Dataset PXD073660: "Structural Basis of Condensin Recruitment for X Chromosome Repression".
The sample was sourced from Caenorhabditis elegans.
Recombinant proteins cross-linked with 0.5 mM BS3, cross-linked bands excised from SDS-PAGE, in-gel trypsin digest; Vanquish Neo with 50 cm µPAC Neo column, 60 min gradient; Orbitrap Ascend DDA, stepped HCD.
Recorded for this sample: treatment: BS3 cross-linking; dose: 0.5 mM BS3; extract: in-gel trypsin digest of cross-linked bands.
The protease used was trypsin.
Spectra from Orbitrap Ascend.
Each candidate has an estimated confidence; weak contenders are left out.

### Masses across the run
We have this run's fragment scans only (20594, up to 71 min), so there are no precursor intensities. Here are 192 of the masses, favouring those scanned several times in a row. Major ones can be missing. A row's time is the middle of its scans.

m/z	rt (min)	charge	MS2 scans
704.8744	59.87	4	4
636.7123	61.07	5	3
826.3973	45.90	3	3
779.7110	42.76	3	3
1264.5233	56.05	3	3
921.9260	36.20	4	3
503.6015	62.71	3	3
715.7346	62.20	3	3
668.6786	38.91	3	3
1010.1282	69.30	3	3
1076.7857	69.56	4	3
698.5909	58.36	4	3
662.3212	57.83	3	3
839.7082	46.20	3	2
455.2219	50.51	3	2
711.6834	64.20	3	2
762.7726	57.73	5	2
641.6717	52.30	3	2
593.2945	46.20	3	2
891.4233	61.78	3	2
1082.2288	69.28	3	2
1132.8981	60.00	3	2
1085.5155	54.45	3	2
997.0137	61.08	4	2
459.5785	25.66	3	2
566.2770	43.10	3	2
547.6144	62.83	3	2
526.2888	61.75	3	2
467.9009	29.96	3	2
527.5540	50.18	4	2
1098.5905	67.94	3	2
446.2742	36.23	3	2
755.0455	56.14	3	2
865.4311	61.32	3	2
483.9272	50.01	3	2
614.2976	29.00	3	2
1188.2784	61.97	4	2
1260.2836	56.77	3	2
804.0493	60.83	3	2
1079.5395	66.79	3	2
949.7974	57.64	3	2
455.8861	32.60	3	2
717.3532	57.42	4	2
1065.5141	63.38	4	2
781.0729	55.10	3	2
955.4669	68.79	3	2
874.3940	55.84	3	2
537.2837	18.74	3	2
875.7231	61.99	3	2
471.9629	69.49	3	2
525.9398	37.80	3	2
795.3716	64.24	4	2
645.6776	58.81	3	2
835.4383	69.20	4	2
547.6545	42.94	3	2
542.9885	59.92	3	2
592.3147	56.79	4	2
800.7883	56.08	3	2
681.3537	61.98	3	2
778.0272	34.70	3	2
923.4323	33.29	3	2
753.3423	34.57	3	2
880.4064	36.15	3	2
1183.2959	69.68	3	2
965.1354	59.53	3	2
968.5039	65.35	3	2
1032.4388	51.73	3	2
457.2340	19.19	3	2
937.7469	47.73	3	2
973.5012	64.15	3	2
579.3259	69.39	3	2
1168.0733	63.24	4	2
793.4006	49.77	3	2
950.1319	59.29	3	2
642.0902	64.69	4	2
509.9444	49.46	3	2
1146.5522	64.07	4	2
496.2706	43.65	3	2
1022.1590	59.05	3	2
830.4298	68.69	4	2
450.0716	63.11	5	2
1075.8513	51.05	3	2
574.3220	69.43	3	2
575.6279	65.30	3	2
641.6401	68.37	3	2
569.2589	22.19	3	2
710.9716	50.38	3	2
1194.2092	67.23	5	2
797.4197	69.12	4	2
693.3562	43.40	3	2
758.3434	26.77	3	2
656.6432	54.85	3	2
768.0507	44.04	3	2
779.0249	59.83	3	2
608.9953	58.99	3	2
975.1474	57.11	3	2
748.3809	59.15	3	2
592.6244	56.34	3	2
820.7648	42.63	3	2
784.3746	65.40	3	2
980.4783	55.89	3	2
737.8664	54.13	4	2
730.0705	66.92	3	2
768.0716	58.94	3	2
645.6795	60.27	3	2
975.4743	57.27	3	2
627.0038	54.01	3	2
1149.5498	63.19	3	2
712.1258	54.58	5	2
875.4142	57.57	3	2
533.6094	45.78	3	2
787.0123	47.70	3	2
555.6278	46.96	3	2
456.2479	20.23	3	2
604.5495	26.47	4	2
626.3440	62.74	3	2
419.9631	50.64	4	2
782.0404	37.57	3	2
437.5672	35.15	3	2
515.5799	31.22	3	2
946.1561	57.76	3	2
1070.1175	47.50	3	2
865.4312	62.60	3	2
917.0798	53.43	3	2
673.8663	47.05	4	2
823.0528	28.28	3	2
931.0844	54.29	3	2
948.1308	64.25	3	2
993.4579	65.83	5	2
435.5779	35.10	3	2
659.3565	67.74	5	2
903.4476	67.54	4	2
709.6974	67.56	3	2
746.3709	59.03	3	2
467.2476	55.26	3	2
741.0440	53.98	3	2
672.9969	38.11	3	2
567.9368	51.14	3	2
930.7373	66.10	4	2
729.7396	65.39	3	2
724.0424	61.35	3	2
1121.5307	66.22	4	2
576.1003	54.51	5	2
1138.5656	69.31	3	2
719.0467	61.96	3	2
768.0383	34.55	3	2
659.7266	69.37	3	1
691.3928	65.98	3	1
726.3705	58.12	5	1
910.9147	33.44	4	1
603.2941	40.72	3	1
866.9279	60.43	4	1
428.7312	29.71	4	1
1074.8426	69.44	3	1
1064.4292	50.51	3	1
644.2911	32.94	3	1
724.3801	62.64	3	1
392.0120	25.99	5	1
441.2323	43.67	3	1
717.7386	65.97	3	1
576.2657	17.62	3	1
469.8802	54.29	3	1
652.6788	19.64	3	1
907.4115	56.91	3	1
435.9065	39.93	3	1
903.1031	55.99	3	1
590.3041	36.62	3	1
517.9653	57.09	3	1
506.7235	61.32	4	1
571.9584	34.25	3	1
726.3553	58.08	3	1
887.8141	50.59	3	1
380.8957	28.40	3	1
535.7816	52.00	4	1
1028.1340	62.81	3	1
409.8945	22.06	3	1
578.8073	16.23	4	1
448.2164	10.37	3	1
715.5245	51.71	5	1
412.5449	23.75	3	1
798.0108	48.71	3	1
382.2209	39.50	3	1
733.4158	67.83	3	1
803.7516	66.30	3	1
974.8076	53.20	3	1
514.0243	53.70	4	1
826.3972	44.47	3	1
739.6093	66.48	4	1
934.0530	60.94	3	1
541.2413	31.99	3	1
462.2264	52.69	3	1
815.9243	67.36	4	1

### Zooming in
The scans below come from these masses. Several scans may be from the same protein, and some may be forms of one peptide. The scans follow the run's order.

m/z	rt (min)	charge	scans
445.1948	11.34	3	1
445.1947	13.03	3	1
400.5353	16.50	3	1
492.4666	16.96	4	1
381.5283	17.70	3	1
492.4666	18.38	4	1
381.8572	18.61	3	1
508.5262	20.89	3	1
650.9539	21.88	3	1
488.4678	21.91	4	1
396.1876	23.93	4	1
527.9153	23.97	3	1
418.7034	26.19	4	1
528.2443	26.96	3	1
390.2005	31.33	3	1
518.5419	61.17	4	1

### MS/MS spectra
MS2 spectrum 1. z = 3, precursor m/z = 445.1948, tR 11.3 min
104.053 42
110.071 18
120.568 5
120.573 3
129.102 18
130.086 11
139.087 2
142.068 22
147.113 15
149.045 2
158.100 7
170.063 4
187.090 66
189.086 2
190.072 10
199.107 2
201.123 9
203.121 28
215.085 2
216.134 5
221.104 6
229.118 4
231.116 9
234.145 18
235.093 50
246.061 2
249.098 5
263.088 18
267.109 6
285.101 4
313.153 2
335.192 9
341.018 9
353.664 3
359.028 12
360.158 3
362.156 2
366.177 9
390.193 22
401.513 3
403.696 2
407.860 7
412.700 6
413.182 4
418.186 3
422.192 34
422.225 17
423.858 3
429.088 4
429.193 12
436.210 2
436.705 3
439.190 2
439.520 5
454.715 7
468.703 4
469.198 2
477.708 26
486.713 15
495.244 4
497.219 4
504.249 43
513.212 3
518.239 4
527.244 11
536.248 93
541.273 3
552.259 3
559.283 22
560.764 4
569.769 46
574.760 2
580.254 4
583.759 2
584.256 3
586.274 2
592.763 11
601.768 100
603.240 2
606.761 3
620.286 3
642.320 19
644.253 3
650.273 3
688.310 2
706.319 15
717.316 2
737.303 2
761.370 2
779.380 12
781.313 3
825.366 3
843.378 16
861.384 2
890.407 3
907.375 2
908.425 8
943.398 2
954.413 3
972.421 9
Annotated peaks: 104.053 [imm(M)], 110.071 [imm(H)], 129.102 [y1-H2O], 130.086 [y1-NH3], 147.113 [y1], 189.086 [internal-ST], 201.123 [internal-VE-CO], 203.121 [internal-MV-CO], 216.134 [y2-H2O], 229.118 [internal-VE], 231.116 [internal-MV], 234.145 [y2], 235.093 [a2], 249.098 [internal-EH-H2O], 263.088 [b2], 267.109 [internal-EH], 285.101 [internal-HM[Oxidation]], 335.192 [y3], 353.664 [y6²⁺], 360.158 [internal-MVE], 362.156 [b3], 366.177 [internal-VEH], 390.193 [y7-CH4SO²⁺], 401.513 [y10³⁺], 422.192 [y7²⁺], 422.225 [y4], 423.858 [precursor-CH4SO³⁺], 439.190 [precursor-H2O³⁺], 439.520 [precursor-NH3³⁺], 454.715 [y8-CH4SO²⁺], 477.708 [y8-H2O²⁺], 486.713 [y8²⁺], 497.219 [internal-MVEH], 504.249 [y9-CH4SO²⁺], 513.212 [internal-VEHM[Oxidation]], 527.244 [y9-H2O²⁺], 536.248 [y9²⁺], 541.273 [y5-H2O], 559.283 [y5], 569.769 [y10-CH4SO²⁺], 592.763 [y10-H2O²⁺], 601.768 [y10²⁺], 642.320 [y6-CH4SO], 688.310 [y6-H2O], 706.319 [y6], 779.380 [y7-CH4SO], 825.366 [y7-H2O], 843.378 [y7], 908.425 [y8-CH4SO], 954.413 [y8-H2O], 972.421 [y8]
Shortlist:
1. MMVEHM[Oxidation]HSTSK | 99%

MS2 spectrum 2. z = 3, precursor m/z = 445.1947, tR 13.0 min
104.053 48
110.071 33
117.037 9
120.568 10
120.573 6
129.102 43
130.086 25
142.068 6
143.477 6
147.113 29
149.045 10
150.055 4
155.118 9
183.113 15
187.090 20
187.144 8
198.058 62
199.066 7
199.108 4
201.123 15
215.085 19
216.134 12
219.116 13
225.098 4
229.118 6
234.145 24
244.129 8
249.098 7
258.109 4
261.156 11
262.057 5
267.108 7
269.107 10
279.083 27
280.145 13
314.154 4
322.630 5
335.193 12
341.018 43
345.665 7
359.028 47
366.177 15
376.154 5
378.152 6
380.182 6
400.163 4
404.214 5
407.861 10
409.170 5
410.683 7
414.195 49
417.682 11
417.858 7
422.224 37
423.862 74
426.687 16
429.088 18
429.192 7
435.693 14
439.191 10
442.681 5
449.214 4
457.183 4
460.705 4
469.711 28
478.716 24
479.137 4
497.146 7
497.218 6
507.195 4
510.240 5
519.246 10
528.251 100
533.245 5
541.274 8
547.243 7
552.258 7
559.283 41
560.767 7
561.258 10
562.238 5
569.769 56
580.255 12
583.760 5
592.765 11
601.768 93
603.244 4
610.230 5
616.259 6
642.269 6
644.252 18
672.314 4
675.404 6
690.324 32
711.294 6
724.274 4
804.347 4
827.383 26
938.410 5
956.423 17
The same precursor as scan 1, but 2 min later. A modification may sit on another residue here, which would move the fragments between the two sites. Recurring here: scan 1's y1, y2, y3, y4, y5 and y10²⁺.
Annotated peaks: 104.053 [imm(M)], 110.071 [imm(H)], 129.102 [y1-H2O], 130.086 [y1-NH3], 147.113 [y1], 201.123 [internal-VE-CO], 215.085 [b2-CH4SO], 216.134 [y2-H2O], 225.098 [internal-HS], 229.118 [internal-VE], 234.145 [y2], 249.098 [internal-EH-H2O], 267.108 [internal-EH], 269.107 [internal-HM], 279.083 [b2], 280.145 [y5²⁺], 314.154 [b3-CH4SO], 322.630 [b5²⁺], 335.193 [y3], 345.665 [y6²⁺], 366.177 [internal-VEH], 376.154 [internal-M[Oxidation]VE], 378.152 [b3], 404.214 [y4-H2O], 414.195 [y7²⁺], 422.224 [y4], 423.862 [precursor-CH4SO³⁺], 439.191 [precursor-H2O³⁺], 457.183 [internal-MHST], 469.711 [y8-H2O²⁺], 478.716 [y8²⁺], 497.218 [internal-VEHM], 507.195 [b4], 519.246 [y9-H2O²⁺], 528.251 [y9²⁺], 541.274 [y5-H2O], 559.283 [y5], 569.769 [y10-CH4SO²⁺], 580.255 [b5-CH4SO], 592.765 [y10-H2O²⁺], 601.768 [y10²⁺], 616.259 [a5], 644.252 [b5], 672.314 [y6-H2O], 690.324 [y6], 711.294 [b6-CH4SO], 827.383 [y7], 938.410 [y8-H2O], 956.423 [y8]
Shortlist:
1. MM[Oxidation]VEHMHSTSK | 85%
2. M[Oxidation]MVEHMHSTSK | 15%
These differ only in where the modification sits.

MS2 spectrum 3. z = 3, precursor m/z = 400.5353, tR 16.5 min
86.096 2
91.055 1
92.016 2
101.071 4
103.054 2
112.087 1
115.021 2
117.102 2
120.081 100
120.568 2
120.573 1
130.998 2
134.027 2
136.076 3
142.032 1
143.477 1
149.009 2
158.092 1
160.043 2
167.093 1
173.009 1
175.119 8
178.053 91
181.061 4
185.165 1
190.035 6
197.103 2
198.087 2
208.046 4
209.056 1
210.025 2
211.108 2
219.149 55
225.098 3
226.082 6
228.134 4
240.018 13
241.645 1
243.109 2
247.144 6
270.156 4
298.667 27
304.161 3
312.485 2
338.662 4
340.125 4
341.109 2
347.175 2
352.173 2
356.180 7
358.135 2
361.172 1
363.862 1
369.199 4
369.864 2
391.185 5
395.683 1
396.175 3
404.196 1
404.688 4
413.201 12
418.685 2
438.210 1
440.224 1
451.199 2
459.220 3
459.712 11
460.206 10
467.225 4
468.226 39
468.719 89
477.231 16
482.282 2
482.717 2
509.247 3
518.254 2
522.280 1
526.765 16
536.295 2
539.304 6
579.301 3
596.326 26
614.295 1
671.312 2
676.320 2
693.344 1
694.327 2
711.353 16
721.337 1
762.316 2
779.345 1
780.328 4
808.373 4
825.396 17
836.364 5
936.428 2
Annotated peaks: 86.096 [imm(L/I)], 101.071 [imm(Q)], 112.087 [imm(R-NH3)], 120.081 [imm(F)], 158.092 [y1-NH3], 175.119 [y1], 219.149 [a2], 228.134 [internal-VQ], 241.645 [y3²⁺], 243.109 [internal-QN], 247.144 [b2], 270.156 [y4²⁺], 298.667 [y5²⁺], 347.175 [y6-H2O²⁺], 352.173 [y2-NH3], 356.180 [y6²⁺], 358.135 [internal-QND], 369.199 [y2], 404.196 [y7-H2O²⁺], 404.688 [y7-NH3²⁺], 413.201 [y7²⁺], 468.226 [y8-H2O²⁺], 468.719 [y8-NH3²⁺], 477.231 [y8²⁺], 482.282 [y3], 518.254 [y9-NH3²⁺], 522.280 [y4-NH3], 526.765 [y9²⁺], 539.304 [y4], 579.301 [y5-NH3], 596.326 [y5], 693.344 [y6-H2O], 694.327 [y6-NH3], 711.353 [y6], 808.373 [y7-NH3], 825.396 [y7], 936.428 [y8-NH3]
Shortlist:
1. FVQNDGGLH[Carbamidomethyl]R | 90%

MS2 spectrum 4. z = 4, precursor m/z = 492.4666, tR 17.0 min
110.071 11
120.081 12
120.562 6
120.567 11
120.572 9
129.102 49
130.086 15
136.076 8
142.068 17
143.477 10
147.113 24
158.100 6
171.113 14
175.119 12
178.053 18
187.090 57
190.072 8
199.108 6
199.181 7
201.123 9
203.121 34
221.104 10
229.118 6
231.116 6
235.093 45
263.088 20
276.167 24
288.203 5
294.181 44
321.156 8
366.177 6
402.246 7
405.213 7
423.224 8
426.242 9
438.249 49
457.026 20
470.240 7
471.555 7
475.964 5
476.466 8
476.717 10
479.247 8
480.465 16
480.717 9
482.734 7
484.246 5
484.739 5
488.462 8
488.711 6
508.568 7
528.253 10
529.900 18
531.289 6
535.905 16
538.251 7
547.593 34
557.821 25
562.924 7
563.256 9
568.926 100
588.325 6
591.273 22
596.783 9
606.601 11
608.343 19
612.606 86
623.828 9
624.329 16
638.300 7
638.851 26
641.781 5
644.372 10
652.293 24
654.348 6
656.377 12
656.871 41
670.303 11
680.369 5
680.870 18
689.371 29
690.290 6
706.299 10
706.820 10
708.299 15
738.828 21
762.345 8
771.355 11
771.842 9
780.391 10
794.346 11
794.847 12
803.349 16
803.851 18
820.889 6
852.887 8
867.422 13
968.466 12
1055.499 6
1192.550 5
Against scan 1, this peptide measures about 633.27 Da heavier. Shared peaks include scan 1's b2 and y1. Moved by the same mass, divided by the ion's charge: scan 1's y2 to 867.422 (y7 here), y3 to 968.466 (y8 here), y4 to 1055.499 (y9 here), y5 to 1192.550 (y10 here), y6²⁺ to 670.303 (y11²⁺ here).
Annotated peaks: 110.071 [imm(H)], 120.081 [imm(F)], 129.102 [y1-H2O], 130.086 [y1-NH3], 147.113 [y1], 235.093 [a2], 263.088 [b2], 294.181 [y2], 366.177 [internal-VEH], 405.213 [y3-H2O], 423.224 [y3], 476.466 [precursor-CH4SO⁴⁺], 476.717 [precursor-CH4SO⁴⁺+i], 484.739 [y8²⁺], 528.253 [y9²⁺], 535.905 [y13³⁺], 538.251 [y4], 568.926 [y14³⁺], 596.783 [y10²⁺], 612.606 [y15³⁺], 638.300 [y11-CH4SO²⁺], 652.293 [y5], 670.303 [y11²⁺], 706.299 [b12-H2O²⁺], 738.828 [y12²⁺], 771.355 [y13-CH4SO²⁺], 780.391 [y6], 794.346 [y13-H2O²⁺], 794.847 [y13-H2O²⁺+i], 803.349 [y13²⁺], 803.851 [y13²⁺+i], 820.889 [y14-CH4SO²⁺], 852.887 [y14²⁺], 867.422 [y7], 968.466 [y8], 1055.499 [y9], 1192.550 [y10]
Shortlist:
1. MMVEHM[Oxidation]HSTSKNDEFK | 99%

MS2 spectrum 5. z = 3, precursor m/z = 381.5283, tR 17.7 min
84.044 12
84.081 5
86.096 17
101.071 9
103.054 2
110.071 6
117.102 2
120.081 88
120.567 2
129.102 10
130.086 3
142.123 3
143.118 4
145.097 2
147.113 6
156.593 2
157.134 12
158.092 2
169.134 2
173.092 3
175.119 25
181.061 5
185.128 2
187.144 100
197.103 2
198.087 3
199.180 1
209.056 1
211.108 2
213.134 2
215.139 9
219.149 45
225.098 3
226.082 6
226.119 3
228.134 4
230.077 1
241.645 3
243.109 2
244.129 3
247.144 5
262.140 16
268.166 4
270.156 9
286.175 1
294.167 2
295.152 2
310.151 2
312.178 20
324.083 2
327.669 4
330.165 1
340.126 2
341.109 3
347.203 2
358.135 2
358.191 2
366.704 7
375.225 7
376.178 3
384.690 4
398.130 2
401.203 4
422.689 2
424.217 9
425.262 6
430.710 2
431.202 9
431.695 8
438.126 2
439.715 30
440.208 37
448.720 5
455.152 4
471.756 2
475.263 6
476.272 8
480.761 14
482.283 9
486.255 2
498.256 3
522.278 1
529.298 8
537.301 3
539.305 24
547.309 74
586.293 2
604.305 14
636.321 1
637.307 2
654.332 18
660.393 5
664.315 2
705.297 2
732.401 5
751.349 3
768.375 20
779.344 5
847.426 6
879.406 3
Relative to scan 3, the neutral mass is about 57.02 Da lighter. The peaks in common include scan 3's b2 and y1. Shifted by that mass, divided by the ion's charge: that scan's y2 to 312.178, y3 to 425.262, y3²⁺ to 213.134, y4 to 482.283, y4²⁺ to 241.645.
Annotated peaks: 84.044 [imm(Q-NH3)], 86.096 [imm(L/I)], 101.071 [imm(Q)], 110.071 [imm(H)], 120.081 [imm(F)], 156.593 [y2²⁺], 158.092 [y1-NH3], 175.119 [y1], 213.134 [y3²⁺], 219.149 [a2], 228.134 [internal-VQ], 230.077 [internal-ND], 241.645 [y4²⁺], 243.109 [internal-QN], 247.144 [b2], 270.156 [y5²⁺], 294.167 [y2-H2O], 295.152 [y2-NH3], 312.178 [y2], 327.669 [y6²⁺], 358.135 [internal-QND], 376.178 [y7-NH3²⁺], 384.690 [y7²⁺], 425.262 [y3], 439.715 [y8-H2O²⁺], 440.208 [y8-NH3²⁺], 448.720 [y8²⁺], 482.283 [y4], 498.256 [y9²⁺], 522.278 [y5-NH3], 539.305 [y5], 636.321 [y6-H2O], 637.307 [y6-NH3], 654.332 [y6], 751.349 [y7-NH3], 768.375 [y7], 879.406 [y8-NH3]
Shortlist:
1. FVQNDGGLHR | 99%
Probable co-eluting peptide: ALLDKEQTAR, 3+, precursor 382.22. Ions: 185.128 [b2], 347.203 [y3], 475.263 [y4], 604.305 [y5], 732.401 [y6], 847.426 [y7]

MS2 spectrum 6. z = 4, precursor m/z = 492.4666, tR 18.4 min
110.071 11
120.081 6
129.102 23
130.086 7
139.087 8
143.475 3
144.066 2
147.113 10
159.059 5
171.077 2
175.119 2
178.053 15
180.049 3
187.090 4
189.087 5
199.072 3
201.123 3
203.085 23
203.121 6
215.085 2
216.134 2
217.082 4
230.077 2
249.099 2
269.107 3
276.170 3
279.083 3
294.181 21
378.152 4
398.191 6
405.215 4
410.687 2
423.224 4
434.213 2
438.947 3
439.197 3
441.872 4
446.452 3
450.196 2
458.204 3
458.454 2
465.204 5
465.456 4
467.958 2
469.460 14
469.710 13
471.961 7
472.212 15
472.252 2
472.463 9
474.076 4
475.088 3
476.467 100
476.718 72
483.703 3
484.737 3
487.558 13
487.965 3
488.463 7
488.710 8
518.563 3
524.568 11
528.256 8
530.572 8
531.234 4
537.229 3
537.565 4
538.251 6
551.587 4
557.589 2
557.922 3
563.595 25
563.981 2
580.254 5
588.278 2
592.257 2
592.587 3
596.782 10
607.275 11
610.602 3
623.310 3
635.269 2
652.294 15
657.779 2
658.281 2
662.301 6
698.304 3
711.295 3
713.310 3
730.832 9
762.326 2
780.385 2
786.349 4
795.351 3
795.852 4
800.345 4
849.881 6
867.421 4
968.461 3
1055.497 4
Same precursor as scan 4. A modification may sit on another residue here, which would move the fragments between the two sites. Recurring here: that scan's y5, y6, y7, y8, y8²⁺, y9, y9²⁺ and y10²⁺.
Annotated peaks: 110.071 [imm(H)], 120.081 [imm(F)], 129.102 [y1-H2O], 130.086 [y1-NH3], 147.113 [y1], 215.085 [b2-CH4SO], 276.170 [y2-H2O], 279.083 [b2], 294.181 [y2], 378.152 [b3], 398.191 [y10³⁺], 405.215 [y3-H2O], 423.224 [y3], 434.213 [y7²⁺], 441.872 [y11³⁺], 476.467 [precursor-CH4SO⁴⁺], 476.718 [precursor-CH4SO⁴⁺+i], 484.737 [y8²⁺], 487.558 [y12³⁺], 487.965 [precursor-H2O⁴⁺], 528.256 [y9²⁺], 530.572 [y13³⁺], 538.251 [y4], 563.595 [y14³⁺], 580.254 [b5-CH4SO], 596.782 [y10²⁺], 607.275 [y15³⁺], 635.269 [y5-NH3], 652.294 [y5], 658.281 [b11²⁺], 662.301 [y11²⁺], 711.295 [b6-CH4SO], 730.832 [y12²⁺], 780.385 [y6], 786.349 [y13-H2O²⁺], 795.351 [y13²⁺], 795.852 [y13²⁺+i], 867.421 [y7], 968.461 [y8], 1055.497 [y9]
Shortlist:
1. M[Oxidation]MVEHMHSTSKNDEFK | 60%
2. MM[Oxidation]VEHMHSTSKNDEFK | 40%
These differ only in where the modification sits.

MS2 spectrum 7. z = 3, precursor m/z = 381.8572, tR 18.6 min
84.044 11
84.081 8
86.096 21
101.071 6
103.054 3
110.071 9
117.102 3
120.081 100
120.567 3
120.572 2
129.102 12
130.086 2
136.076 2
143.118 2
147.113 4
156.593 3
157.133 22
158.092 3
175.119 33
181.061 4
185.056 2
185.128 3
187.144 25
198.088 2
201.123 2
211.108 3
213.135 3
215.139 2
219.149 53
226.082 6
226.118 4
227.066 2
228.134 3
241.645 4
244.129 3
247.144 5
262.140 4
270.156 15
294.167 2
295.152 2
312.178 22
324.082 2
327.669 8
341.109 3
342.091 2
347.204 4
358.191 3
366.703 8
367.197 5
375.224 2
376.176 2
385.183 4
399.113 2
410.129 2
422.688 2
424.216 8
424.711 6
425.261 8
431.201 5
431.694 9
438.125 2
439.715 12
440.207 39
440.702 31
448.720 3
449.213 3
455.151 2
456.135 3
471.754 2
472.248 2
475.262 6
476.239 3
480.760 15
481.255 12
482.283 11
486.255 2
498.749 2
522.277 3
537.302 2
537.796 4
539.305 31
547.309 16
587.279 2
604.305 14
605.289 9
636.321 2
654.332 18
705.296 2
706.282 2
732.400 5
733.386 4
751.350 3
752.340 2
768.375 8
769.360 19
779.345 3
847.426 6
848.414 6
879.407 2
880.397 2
Compared with scan 5, the neutral mass is about 0.99 Da heavier. Recurring here: that scan's y3, y3²⁺, y4, y4²⁺, y5, y5²⁺, y6 and y6²⁺. Moved by the same mass, divided by the ion's charge: that scan's y7 to 769.360, y7²⁺ to 385.183, y8²⁺ to 449.213, y9²⁺ to 498.749.
Annotated peaks: 84.044 [imm(Q-NH3)], 86.096 [imm(L/I)], 101.071 [imm(Q)], 110.071 [imm(H)], 120.081 [imm(F)], 156.593 [y2²⁺], 158.092 [y1-NH3], 175.119 [y1], 213.135 [y3²⁺], 219.149 [a2], 228.134 [internal-VQ], 241.645 [y4²⁺], 247.144 [b2], 270.156 [y5²⁺], 294.167 [y2-H2O], 295.152 [y2-NH3], 312.178 [y2], 327.669 [y6²⁺], 347.204 [a3], 376.176 [precursor-NH3³⁺], 385.183 [y7²⁺], 425.261 [y3], 440.207 [y8-H2O²⁺], 440.702 [y8-NH3²⁺], 449.213 [y8²⁺], 482.283 [y4], 498.749 [y9²⁺], 522.277 [y5-NH3], 539.305 [y5], 636.321 [y6-H2O], 654.332 [y6], 751.350 [y7-H2O], 769.360 [y7], 879.407 [y8-H2O], 880.397 [y8-NH3]
Shortlist:
1. FVQN[Deamidated]DGGLHR | 95%

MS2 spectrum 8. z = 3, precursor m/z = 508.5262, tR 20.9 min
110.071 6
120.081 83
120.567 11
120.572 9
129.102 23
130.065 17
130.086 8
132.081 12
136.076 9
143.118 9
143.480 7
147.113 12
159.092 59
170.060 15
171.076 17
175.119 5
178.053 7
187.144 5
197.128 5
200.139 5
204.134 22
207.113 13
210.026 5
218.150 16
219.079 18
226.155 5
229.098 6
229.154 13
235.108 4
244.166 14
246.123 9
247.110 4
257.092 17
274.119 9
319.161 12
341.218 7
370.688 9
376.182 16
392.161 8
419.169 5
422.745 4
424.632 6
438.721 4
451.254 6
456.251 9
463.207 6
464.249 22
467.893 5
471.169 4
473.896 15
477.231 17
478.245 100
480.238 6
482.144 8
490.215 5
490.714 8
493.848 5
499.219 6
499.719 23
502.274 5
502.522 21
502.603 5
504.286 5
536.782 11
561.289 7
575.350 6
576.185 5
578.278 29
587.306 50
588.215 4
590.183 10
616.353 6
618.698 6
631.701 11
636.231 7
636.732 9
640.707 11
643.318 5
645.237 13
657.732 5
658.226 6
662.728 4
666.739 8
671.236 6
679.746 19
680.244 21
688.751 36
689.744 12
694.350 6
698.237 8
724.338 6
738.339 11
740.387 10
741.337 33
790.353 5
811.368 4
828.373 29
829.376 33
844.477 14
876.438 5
Annotated peaks: 120.081 [imm(F)], 129.102 [y1-H2O], 130.086 [y1-NH3], 147.113 [y1], 207.113 [a2], 226.155 [y2-H2O], 235.108 [b2], 244.166 [y2], 502.522 [precursor-H2O³⁺], 561.289 [y5], 588.215 [y10²⁺], 636.231 [y11-H2O²⁺], 636.732 [y11-H2O²⁺+i], 645.237 [y11²⁺], 679.746 [y12-H2O²⁺], 680.244 [y12-NH3²⁺], 688.751 [y12²⁺], 790.353 [y7]
Shortlist:
1. FSNTDMNDSETPK and a calcium ion in place of two protons (+37.947 Da), position not fixed by the fragments | 75%

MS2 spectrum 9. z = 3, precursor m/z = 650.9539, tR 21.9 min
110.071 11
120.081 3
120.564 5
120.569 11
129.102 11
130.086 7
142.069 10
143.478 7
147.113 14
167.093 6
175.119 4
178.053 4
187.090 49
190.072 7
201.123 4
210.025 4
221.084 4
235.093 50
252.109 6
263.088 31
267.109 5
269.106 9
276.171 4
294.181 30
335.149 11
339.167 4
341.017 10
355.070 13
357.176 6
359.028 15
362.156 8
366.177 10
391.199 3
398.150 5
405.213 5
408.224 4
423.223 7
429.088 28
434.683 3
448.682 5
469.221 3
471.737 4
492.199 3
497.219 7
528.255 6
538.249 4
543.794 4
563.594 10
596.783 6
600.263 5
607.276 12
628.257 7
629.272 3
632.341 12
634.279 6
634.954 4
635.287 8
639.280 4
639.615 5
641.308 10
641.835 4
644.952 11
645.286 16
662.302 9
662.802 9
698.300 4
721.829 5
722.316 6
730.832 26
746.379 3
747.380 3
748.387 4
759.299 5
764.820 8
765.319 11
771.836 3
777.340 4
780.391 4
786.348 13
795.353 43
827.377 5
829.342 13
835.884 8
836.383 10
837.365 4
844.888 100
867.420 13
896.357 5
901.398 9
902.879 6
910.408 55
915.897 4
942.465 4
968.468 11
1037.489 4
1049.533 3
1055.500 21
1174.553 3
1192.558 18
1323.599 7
Against scan 4, the neutral mass is about 16.00 Da lighter. Recurring here: scan 4's y4, y6, y7, y8, y9, y9²⁺, y10 and y10²⁺. Shifted by that mass, divided by the ion's charge: scan 4's y11²⁺ to 662.302, y12²⁺ to 730.832, y13²⁺ to 795.353, y14²⁺ to 844.888, y14³⁺ to 563.594.
Annotated peaks: 110.071 [imm(H)], 120.081 [imm(F)], 129.102 [y1-H2O], 130.086 [y1-NH3], 147.113 [y1], 235.093 [a2], 263.088 [b2], 267.109 [internal-EH], 269.106 [internal-HM], 276.171 [y2-H2O], 294.181 [y2], 362.156 [b3], 366.177 [internal-VEH], 398.150 [internal-EHM], 405.213 [y3-H2O], 423.223 [y3], 448.682 [b7²⁺], 492.199 [b8²⁺], 497.219 [internal-MVEH], 528.255 [y9²⁺], 538.249 [y4], 563.594 [y14³⁺], 596.783 [y10²⁺], 600.263 [a5], 607.276 [y15³⁺], 628.257 [b5], 634.279 [y5-H2O], 644.952 [precursor-H2O³⁺], 645.286 [precursor-H2O³⁺+i], 662.302 [y11²⁺], 662.802 [y11²⁺+i], 698.300 [b12-H2O²⁺], 721.829 [y12-H2O²⁺], 722.316 [y12-NH3²⁺], 730.832 [y12²⁺], 759.299 [b6], 764.820 [b13²⁺], 765.319 [b13²⁺+i], 780.391 [y6], 786.348 [y13-H2O²⁺], 795.353 [y13²⁺], 829.342 [b14²⁺], 835.884 [y14-H2O²⁺], 836.383 [y14-H2O²⁺+i], 844.888 [y14²⁺], 867.420 [y7], 896.357 [b7], 901.398 [y15-H2O²⁺], 902.879 [b15²⁺], 910.408 [y15²⁺], 968.468 [y8], 1037.489 [y9-H2O], 1055.500 [y9], 1174.553 [y10-H2O], 1192.558 [y10], 1323.599 [y11]
Shortlist:
1. MMVEHMHSTSKNDEFK | 99%

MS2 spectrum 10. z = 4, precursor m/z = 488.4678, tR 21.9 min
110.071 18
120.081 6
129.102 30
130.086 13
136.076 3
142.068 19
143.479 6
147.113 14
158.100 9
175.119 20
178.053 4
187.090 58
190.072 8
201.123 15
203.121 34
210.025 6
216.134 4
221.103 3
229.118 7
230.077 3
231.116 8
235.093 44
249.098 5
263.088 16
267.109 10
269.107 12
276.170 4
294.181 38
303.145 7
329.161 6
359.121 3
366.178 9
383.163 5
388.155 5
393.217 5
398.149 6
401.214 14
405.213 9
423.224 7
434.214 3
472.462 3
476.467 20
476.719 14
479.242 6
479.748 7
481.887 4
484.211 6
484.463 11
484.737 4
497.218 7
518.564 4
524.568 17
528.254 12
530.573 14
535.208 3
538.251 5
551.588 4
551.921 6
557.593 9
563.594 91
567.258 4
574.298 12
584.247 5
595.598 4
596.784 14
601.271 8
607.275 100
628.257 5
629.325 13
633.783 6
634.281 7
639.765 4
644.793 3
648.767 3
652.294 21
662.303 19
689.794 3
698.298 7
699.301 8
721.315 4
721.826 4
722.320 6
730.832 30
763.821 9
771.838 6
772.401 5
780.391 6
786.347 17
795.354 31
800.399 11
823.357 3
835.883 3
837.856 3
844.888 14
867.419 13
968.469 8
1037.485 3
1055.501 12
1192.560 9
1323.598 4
Same neutral mass as scan 9, at another charge and at about the same time. Shared peaks include that scan's y10²⁺, y11, y11²⁺, y12²⁺, y13²⁺, y14²⁺, y14³⁺ and y15³⁺.
Annotated peaks: 110.071 [imm(H)], 120.081 [imm(F)], 129.102 [y1-H2O], 130.086 [y1-NH3], 147.113 [y1], 201.123 [internal-VE-CO], 203.121 [internal-MV-CO], 216.134 [internal-SK], 229.118 [internal-VE], 230.077 [internal-ND], 231.116 [internal-MV], 235.093 [a2], 249.098 [internal-EH-H2O], 263.088 [b2], 267.109 [internal-EH], 269.107 [internal-HM], 276.170 [y2-H2O], 294.181 [y2], 359.121 [internal-NDE], 366.178 [internal-VEH], 398.149 [internal-EHM], 405.213 [y3-H2O], 423.224 [y3], 434.214 [y7²⁺], 484.211 [precursor-NH3⁴⁺], 484.463 [precursor-NH3⁴⁺+i], 484.737 [y8²⁺], 497.218 [internal-MVEH], 528.254 [y9²⁺], 530.573 [y13³⁺], 535.208 [internal-EHMH], 538.251 [y4], 563.594 [y14³⁺], 596.784 [y10²⁺], 607.275 [y15³⁺], 628.257 [b5], 634.281 [y5-H2O], 652.294 [y5], 662.303 [y11²⁺], 698.298 [b12-H2O²⁺], 721.826 [y12-H2O²⁺], 722.320 [y12-NH3²⁺], 730.832 [y12²⁺], 780.391 [y6], 786.347 [y13-H2O²⁺], 795.354 [y13²⁺], 835.883 [y14-H2O²⁺], 844.888 [y14²⁺], 867.419 [y7], 968.469 [y8], 1037.485 [y9-H2O], 1055.501 [y9], 1192.560 [y10], 1323.598 [y11]
Shortlist:
1. MMVEHMHSTSKNDEFK | 99%

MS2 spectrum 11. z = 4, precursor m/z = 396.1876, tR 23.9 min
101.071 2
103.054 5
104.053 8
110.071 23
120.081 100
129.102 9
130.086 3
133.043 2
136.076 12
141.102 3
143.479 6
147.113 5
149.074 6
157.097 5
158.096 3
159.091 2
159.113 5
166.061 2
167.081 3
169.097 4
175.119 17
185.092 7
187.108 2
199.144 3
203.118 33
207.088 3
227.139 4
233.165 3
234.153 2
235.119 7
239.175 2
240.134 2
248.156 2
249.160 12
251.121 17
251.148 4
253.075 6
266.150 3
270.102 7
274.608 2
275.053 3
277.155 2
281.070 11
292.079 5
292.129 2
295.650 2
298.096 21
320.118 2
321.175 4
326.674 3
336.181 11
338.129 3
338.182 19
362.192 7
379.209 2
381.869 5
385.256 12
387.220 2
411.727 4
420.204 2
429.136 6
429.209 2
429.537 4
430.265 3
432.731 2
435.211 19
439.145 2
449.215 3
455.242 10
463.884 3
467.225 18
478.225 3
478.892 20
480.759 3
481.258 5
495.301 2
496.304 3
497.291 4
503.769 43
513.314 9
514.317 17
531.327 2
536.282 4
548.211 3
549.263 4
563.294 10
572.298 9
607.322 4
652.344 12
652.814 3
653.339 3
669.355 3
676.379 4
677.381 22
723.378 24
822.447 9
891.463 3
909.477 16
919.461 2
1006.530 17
Annotated peaks: 104.053 [imm(M)], 110.071 [imm(H)], 120.081 [imm(F)], 133.043 [imm(C(cam))], 136.076 [imm(Y)], 157.097 [internal-PS-CO], 159.113 [internal-SV-CO], 167.081 [internal-PS-H2O], 169.097 [internal-SV-H2O], 175.119 [y1], 185.092 [internal-PS], 187.108 [internal-SV], 235.119 [internal-HP], 251.121 [a2], 270.102 [internal-C[Carbamidomethyl]H-CO], 292.079 [internal-MC[Carbamidomethyl]], 298.096 [internal-C[Carbamidomethyl]H], 326.674 [y4²⁺], 336.181 [y8³⁺], 338.182 [y2], 362.192 [y5²⁺], 381.869 [y9³⁺], 411.727 [y6²⁺], 429.136 [internal-MC[Carbamidomethyl]H], 435.211 [y10³⁺], 439.145 [b3], 449.215 [y3-H2O], 455.242 [y7²⁺], 467.225 [y3], 478.892 [y11³⁺], 503.769 [y8²⁺], 549.263 [internal-AK[Carbamidomethyl]EY], 563.294 [y9-H2O²⁺], 572.298 [y9²⁺], 652.344 [y4], 669.355 [internal-PSVAK[Carbamidomethyl]E], 723.378 [y5], 822.447 [y6], 891.463 [y7-H2O], 909.477 [y7], 1006.530 [y8]
Shortlist:
1. FMC[Carbamidomethyl]HPSVAK[Carbamidomethyl]EYR | 90%

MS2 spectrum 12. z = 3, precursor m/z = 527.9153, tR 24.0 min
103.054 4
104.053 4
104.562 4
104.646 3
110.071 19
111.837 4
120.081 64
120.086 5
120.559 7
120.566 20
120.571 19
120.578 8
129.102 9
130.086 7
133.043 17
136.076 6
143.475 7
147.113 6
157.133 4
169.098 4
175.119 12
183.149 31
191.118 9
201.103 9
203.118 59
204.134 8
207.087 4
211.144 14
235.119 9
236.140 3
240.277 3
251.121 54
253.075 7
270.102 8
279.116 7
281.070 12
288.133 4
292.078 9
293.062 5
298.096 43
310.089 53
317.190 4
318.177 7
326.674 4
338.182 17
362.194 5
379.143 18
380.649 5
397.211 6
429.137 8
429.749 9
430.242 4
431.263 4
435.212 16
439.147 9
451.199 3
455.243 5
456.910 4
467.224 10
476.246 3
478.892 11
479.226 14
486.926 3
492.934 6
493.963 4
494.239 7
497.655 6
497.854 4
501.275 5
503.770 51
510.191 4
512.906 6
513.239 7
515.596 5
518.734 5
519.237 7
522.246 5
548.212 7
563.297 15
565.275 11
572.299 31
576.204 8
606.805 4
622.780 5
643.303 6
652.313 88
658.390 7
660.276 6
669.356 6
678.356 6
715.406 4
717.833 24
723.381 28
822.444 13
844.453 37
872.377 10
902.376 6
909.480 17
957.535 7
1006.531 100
Same neutral mass as scan 11, at another charge and at about the same time. Shared peaks include that scan's y6, y7, y7²⁺, y8, y8²⁺, y9²⁺, y10³⁺ and y11³⁺.
Annotated peaks: 104.053 [imm(M)], 110.071 [imm(H)], 120.081 [imm(F)], 133.043 [imm(C(cam))], 136.076 [imm(Y)], 175.119 [y1], 235.119 [internal-HP], 251.121 [a2], 270.102 [internal-C[Carbamidomethyl]H-CO], 279.116 [b2], 292.078 [internal-MC[Carbamidomethyl]], 298.096 [internal-C[Carbamidomethyl]H], 326.674 [y4²⁺], 338.182 [y2], 362.194 [y5²⁺], 380.649 [b6²⁺], 429.137 [internal-MC[Carbamidomethyl]H], 435.212 [y10³⁺], 439.147 [b3], 455.243 [y7²⁺], 467.224 [y3], 478.892 [y11³⁺], 479.226 [y11³⁺+i], 503.770 [y8²⁺], 548.212 [a4], 563.297 [y9-H2O²⁺], 572.299 [y9²⁺], 576.204 [b4], 622.780 [b10²⁺], 643.303 [y10-H2O²⁺], 652.313 [y10²⁺], 669.356 [internal-PSVAK[Carbamidomethyl]E], 717.833 [y11²⁺], 723.381 [y5], 822.444 [y6], 909.480 [y7], 1006.531 [y8]
Shortlist:
1. FMC[Carbamidomethyl]HPSVAK[Carbamidomethyl]EYR | 90%

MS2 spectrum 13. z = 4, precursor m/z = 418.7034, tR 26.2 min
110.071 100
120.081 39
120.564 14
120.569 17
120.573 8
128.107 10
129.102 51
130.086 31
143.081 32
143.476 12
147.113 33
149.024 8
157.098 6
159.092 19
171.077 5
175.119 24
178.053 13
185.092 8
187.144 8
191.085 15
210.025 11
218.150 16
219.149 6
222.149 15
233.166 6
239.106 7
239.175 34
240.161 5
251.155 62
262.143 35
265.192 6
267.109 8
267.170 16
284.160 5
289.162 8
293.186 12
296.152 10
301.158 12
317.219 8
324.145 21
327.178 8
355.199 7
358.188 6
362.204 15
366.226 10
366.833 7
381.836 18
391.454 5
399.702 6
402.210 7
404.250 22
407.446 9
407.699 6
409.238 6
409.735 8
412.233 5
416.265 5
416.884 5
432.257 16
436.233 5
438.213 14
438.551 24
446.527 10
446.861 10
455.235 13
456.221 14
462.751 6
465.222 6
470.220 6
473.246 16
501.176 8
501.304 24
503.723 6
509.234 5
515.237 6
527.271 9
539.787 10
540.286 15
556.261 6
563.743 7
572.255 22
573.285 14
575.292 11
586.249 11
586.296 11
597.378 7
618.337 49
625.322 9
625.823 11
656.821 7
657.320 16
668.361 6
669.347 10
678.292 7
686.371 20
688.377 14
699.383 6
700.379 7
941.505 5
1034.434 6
Annotated peaks: 110.071 [imm(H)], 120.081 [imm(F)], 129.102 [y1-H2O], 130.086 [y1-NH3], 147.113 [y1], 159.092 [imm(W)], 218.150 [y2], 251.155 [y5²⁺], 284.160 [internal-PSV], 296.152 [a2], 317.219 [y3], 324.145 [b2], 355.199 [internal-PSVA], 399.702 [y7²⁺], 404.250 [y4], 456.221 [y8-H2O²⁺], 465.222 [y8²⁺], 501.304 [y5], 509.234 [b12³⁺], 586.249 [b8²⁺], 678.292 [b10²⁺], 1034.434 [b7]
Shortlist:
1. HWSK[Carbamidomethyl]FMC[Carbamidomethyl]HPSVAK | 60%
2. [Carbamidomethyl]-HWSKFMC[Carbamidomethyl]HPSVAK | 5%
These differ only in where the modification sits.

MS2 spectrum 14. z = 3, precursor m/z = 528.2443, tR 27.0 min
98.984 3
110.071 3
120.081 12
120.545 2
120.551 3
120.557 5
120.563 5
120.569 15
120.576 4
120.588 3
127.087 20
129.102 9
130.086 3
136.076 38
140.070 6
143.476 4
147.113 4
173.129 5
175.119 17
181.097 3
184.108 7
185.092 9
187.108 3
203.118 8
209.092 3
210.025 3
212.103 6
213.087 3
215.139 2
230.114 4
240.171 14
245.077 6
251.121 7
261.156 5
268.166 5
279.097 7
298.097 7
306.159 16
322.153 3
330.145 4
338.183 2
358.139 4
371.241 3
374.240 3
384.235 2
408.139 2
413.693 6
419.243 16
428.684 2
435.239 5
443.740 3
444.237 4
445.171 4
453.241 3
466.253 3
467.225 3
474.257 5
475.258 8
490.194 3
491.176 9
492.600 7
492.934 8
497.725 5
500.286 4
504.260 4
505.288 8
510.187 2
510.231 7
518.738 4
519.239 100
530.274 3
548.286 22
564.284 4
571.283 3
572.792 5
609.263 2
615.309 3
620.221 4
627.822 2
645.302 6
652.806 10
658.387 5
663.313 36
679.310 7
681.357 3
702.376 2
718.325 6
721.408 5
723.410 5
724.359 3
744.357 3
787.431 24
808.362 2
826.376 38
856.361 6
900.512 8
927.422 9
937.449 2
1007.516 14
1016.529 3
Compared with scan 12, this peptide measures about 0.99 Da heavier. Recurring here: that scan's y1, y2 and y3. Moved by the same mass, divided by the ion's charge: scan 12's y5 to 724.359, y8 to 1007.516, y8²⁺ to 504.260, y9²⁺ to 572.792, y10²⁺ to 652.806.
Annotated peaks: 110.071 [imm(H)], 120.081 [imm(F)], 136.076 [imm(Y)], 175.119 [y1], 251.121 [a2], 338.183 [y2], 467.225 [y3], 504.260 [y8²⁺], 572.792 [y9²⁺], 652.806 [y10²⁺], 718.325 [y11²⁺], 724.359 [y5], 1007.516 [y8]
Shortlist:
1. FMC[Carbamidomethyl]HPSVAK[Carboxymethyl]EYR | 70%

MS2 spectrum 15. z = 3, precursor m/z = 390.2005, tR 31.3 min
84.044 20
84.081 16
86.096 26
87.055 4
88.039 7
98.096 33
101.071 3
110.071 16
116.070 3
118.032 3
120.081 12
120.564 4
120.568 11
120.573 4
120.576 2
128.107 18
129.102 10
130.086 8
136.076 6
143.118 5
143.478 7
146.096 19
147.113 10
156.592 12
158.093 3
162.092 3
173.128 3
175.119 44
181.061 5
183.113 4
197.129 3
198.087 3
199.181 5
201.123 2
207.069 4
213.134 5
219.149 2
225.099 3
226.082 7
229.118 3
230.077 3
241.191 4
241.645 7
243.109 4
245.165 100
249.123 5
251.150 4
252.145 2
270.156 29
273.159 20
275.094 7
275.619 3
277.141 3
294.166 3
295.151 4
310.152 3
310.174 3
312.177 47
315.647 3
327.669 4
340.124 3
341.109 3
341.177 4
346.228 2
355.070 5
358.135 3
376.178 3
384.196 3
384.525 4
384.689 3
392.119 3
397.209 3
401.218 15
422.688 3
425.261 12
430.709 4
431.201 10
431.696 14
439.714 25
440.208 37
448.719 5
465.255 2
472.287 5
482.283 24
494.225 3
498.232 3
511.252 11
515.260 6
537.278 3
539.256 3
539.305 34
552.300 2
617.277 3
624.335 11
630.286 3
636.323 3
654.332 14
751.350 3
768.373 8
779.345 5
Compared with scan 5, the neutral mass is about 26.02 Da heavier. Shared peaks include that scan's y4²⁺, y5, y5²⁺, y6, y6²⁺, y7, y7²⁺ and y8²⁺. Shifted by that mass: that scan's b2 to 273.159.
Annotated peaks: 84.044 [imm(Q-NH3)], 86.096 [imm(L/I)], 87.055 [imm(N)], 88.039 [imm(D)], 101.071 [imm(Q)], 110.071 [imm(H)], 120.081 [imm(F)], 146.096 [a1], 156.592 [y2²⁺], 158.093 [y1-NH3], 175.119 [y1], 213.134 [y3²⁺], 230.077 [internal-ND], 241.645 [y4²⁺], 243.109 [internal-QN], 245.165 [a2], 251.150 [internal-LH], 270.156 [y5²⁺], 273.159 [b2], 294.166 [y2-H2O], 295.151 [y2-NH3], 312.177 [y2], 327.669 [y6²⁺], 358.135 [internal-QND], 376.178 [y7-NH3²⁺], 384.196 [precursor-H2O³⁺], 384.525 [precursor-NH3³⁺], 384.689 [y7²⁺], 401.218 [b3], 425.261 [y3], 439.714 [y8-H2O²⁺], 440.208 [y8-NH3²⁺], 448.719 [y8²⁺], 465.255 [y4-NH3], 482.283 [y4], 498.232 [b4-NH3], 515.260 [b4], 539.305 [y5], 630.286 [b5], 636.323 [y6-H2O], 654.332 [y6], 751.350 [y7-NH3], 768.373 [y7]
Shortlist:
1. [Delta:H(2)C(2)]-FVQNDGGLHR | 90%

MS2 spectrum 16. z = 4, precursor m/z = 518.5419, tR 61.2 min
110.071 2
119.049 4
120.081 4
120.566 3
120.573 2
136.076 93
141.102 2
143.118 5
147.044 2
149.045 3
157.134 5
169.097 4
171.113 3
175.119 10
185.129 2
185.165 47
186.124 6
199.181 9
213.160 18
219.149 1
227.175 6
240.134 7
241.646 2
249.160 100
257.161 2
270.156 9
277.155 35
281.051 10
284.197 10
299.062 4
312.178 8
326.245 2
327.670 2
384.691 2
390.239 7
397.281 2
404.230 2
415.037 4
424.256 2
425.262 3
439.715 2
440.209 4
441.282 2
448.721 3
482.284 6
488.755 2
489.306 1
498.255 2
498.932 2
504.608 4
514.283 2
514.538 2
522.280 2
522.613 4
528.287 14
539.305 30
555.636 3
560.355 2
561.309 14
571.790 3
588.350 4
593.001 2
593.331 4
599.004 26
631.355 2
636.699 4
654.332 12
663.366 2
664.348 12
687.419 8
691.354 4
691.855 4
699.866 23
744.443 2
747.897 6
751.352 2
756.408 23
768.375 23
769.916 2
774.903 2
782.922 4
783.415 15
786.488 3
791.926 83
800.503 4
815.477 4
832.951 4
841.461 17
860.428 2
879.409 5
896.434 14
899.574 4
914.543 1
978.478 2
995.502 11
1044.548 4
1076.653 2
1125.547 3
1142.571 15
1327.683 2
Against scan 5, this peptide measures about 928.58 Da heavier. The peaks in common include that scan's y5, y5²⁺, y6, y6²⁺, y7, y7²⁺, y8²⁺ and y9²⁺.
Annotated peaks: 110.071 [imm(H)], 120.081 [imm(F)], 136.076 [imm(Y)], 143.118 [internal-VA-CO], 157.134 [internal-AL-CO], 171.113 [internal-VA], 175.119 [y1], 185.129 [internal-AL], 185.165 [internal-LV-CO], 199.181 [internal-LL-CO], 213.160 [internal-LV], 227.175 [internal-LL], 241.646 [y4²⁺], 249.160 [a2], 257.161 [internal-AK[Carbamidomethyl]], 270.156 [y5²⁺], 277.155 [b2], 284.197 [internal-LVA], 312.178 [y2], 326.245 [internal-LLV], 327.670 [y6²⁺], 384.691 [y7²⁺], 390.239 [b3], 397.281 [internal-LLVA], 404.230 [internal-AK[Carbamidomethyl]F], 425.262 [y3], 439.715 [y8-H2O²⁺], 440.209 [y8-NH3²⁺], 441.282 [internal-ALAK[Carbamidomethyl]], 448.721 [y8²⁺], 482.284 [y4], 489.306 [b4], 498.255 [y9²⁺], 504.608 [y13³⁺], 514.283 [precursor-NH3⁴⁺], 514.538 [precursor-NH3⁴⁺+i], 522.280 [y5-NH3], 528.287 [y14³⁺], 539.305 [y5], 561.309 [y15³⁺], 571.790 [y10²⁺], 599.004 [y16³⁺], 636.699 [y17³⁺], 654.332 [y6], 664.348 [y11²⁺], 691.354 [y12-NH3²⁺], 691.855 [y12-NH3²⁺+i], 699.866 [y12²⁺], 747.897 [y13-NH3²⁺], 751.352 [y7-NH3], 756.408 [y13²⁺], 768.375 [y7], 782.922 [y14-H2O²⁺], 783.415 [y14-NH3²⁺], 791.926 [y14²⁺], 832.951 [y15-NH3²⁺], 841.461 [y15²⁺], 879.409 [y8-NH3], 896.434 [y8], 978.478 [y9-NH3], 995.502 [y9], 1076.653 [b9], 1125.547 [y10-NH3], 1142.571 [y10], 1327.683 [y11]
Shortlist:
1. YLLVALAK[Carbamidomethyl]FVQNDGGLHR | 90%

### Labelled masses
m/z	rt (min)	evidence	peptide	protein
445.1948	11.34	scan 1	MMVEHM[Oxidation]HSTSK	dpy-28
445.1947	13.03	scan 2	MM[Oxidation]VEHMHSTSK (site uncertain)	dpy-28
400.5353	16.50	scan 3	FVQNDGGLH[Carbamidomethyl]R	dpy-28
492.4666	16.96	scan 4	MMVEHM[Oxidation]HSTSKNDEFK	dpy-28
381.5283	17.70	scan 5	FVQNDGGLHR	dpy-28
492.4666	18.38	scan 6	M[Oxidation]MVEHMHSTSKNDEFK (site uncertain)	dpy-28
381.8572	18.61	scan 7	FVQN[Deamidated]DGGLHR	dpy-28
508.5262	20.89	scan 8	FSNTDMNDSETPK, carrying a calcium ion in place of two protons (+37.947 Da) at an undetermined site (uncertain)	dpy-28, if the peptide is right
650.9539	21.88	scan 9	MMVEHMHSTSKNDEFK	dpy-28
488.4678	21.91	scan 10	MMVEHMHSTSKNDEFK	dpy-28
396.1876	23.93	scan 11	FMC[Carbamidomethyl]HPSVAK[Carbamidomethyl]EYR	dpy-28
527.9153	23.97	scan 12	FMC[Carbamidomethyl]HPSVAK[Carbamidomethyl]EYR	dpy-28
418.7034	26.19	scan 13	HWSK[Carbamidomethyl]FMC[Carbamidomethyl]HPSVAK (uncertain)	dpy-28, if the peptide is right
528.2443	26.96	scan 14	FMC[Carbamidomethyl]HPSVAK[Carboxymethyl]EYR (uncertain)	dpy-28, if the peptide is right
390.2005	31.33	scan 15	[Delta:H(2)C(2)]-FVQNDGGLHR	dpy-28
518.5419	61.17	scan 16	YLLVALAK[Carbamidomethyl]FVQNDGGLHR	dpy-28

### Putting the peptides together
- Scans 1, 2, 3, 4, 5, 6, 7, 9, 10, 11, 12, 15 and 16: 5 peptides of Condensin complex subunit 1 (dpy-28, Q9U2M1). These scans cover residues 1337-1354 and 1365-1392 of its 1499 residues. Scans 8, 13 and 14 may belong here too.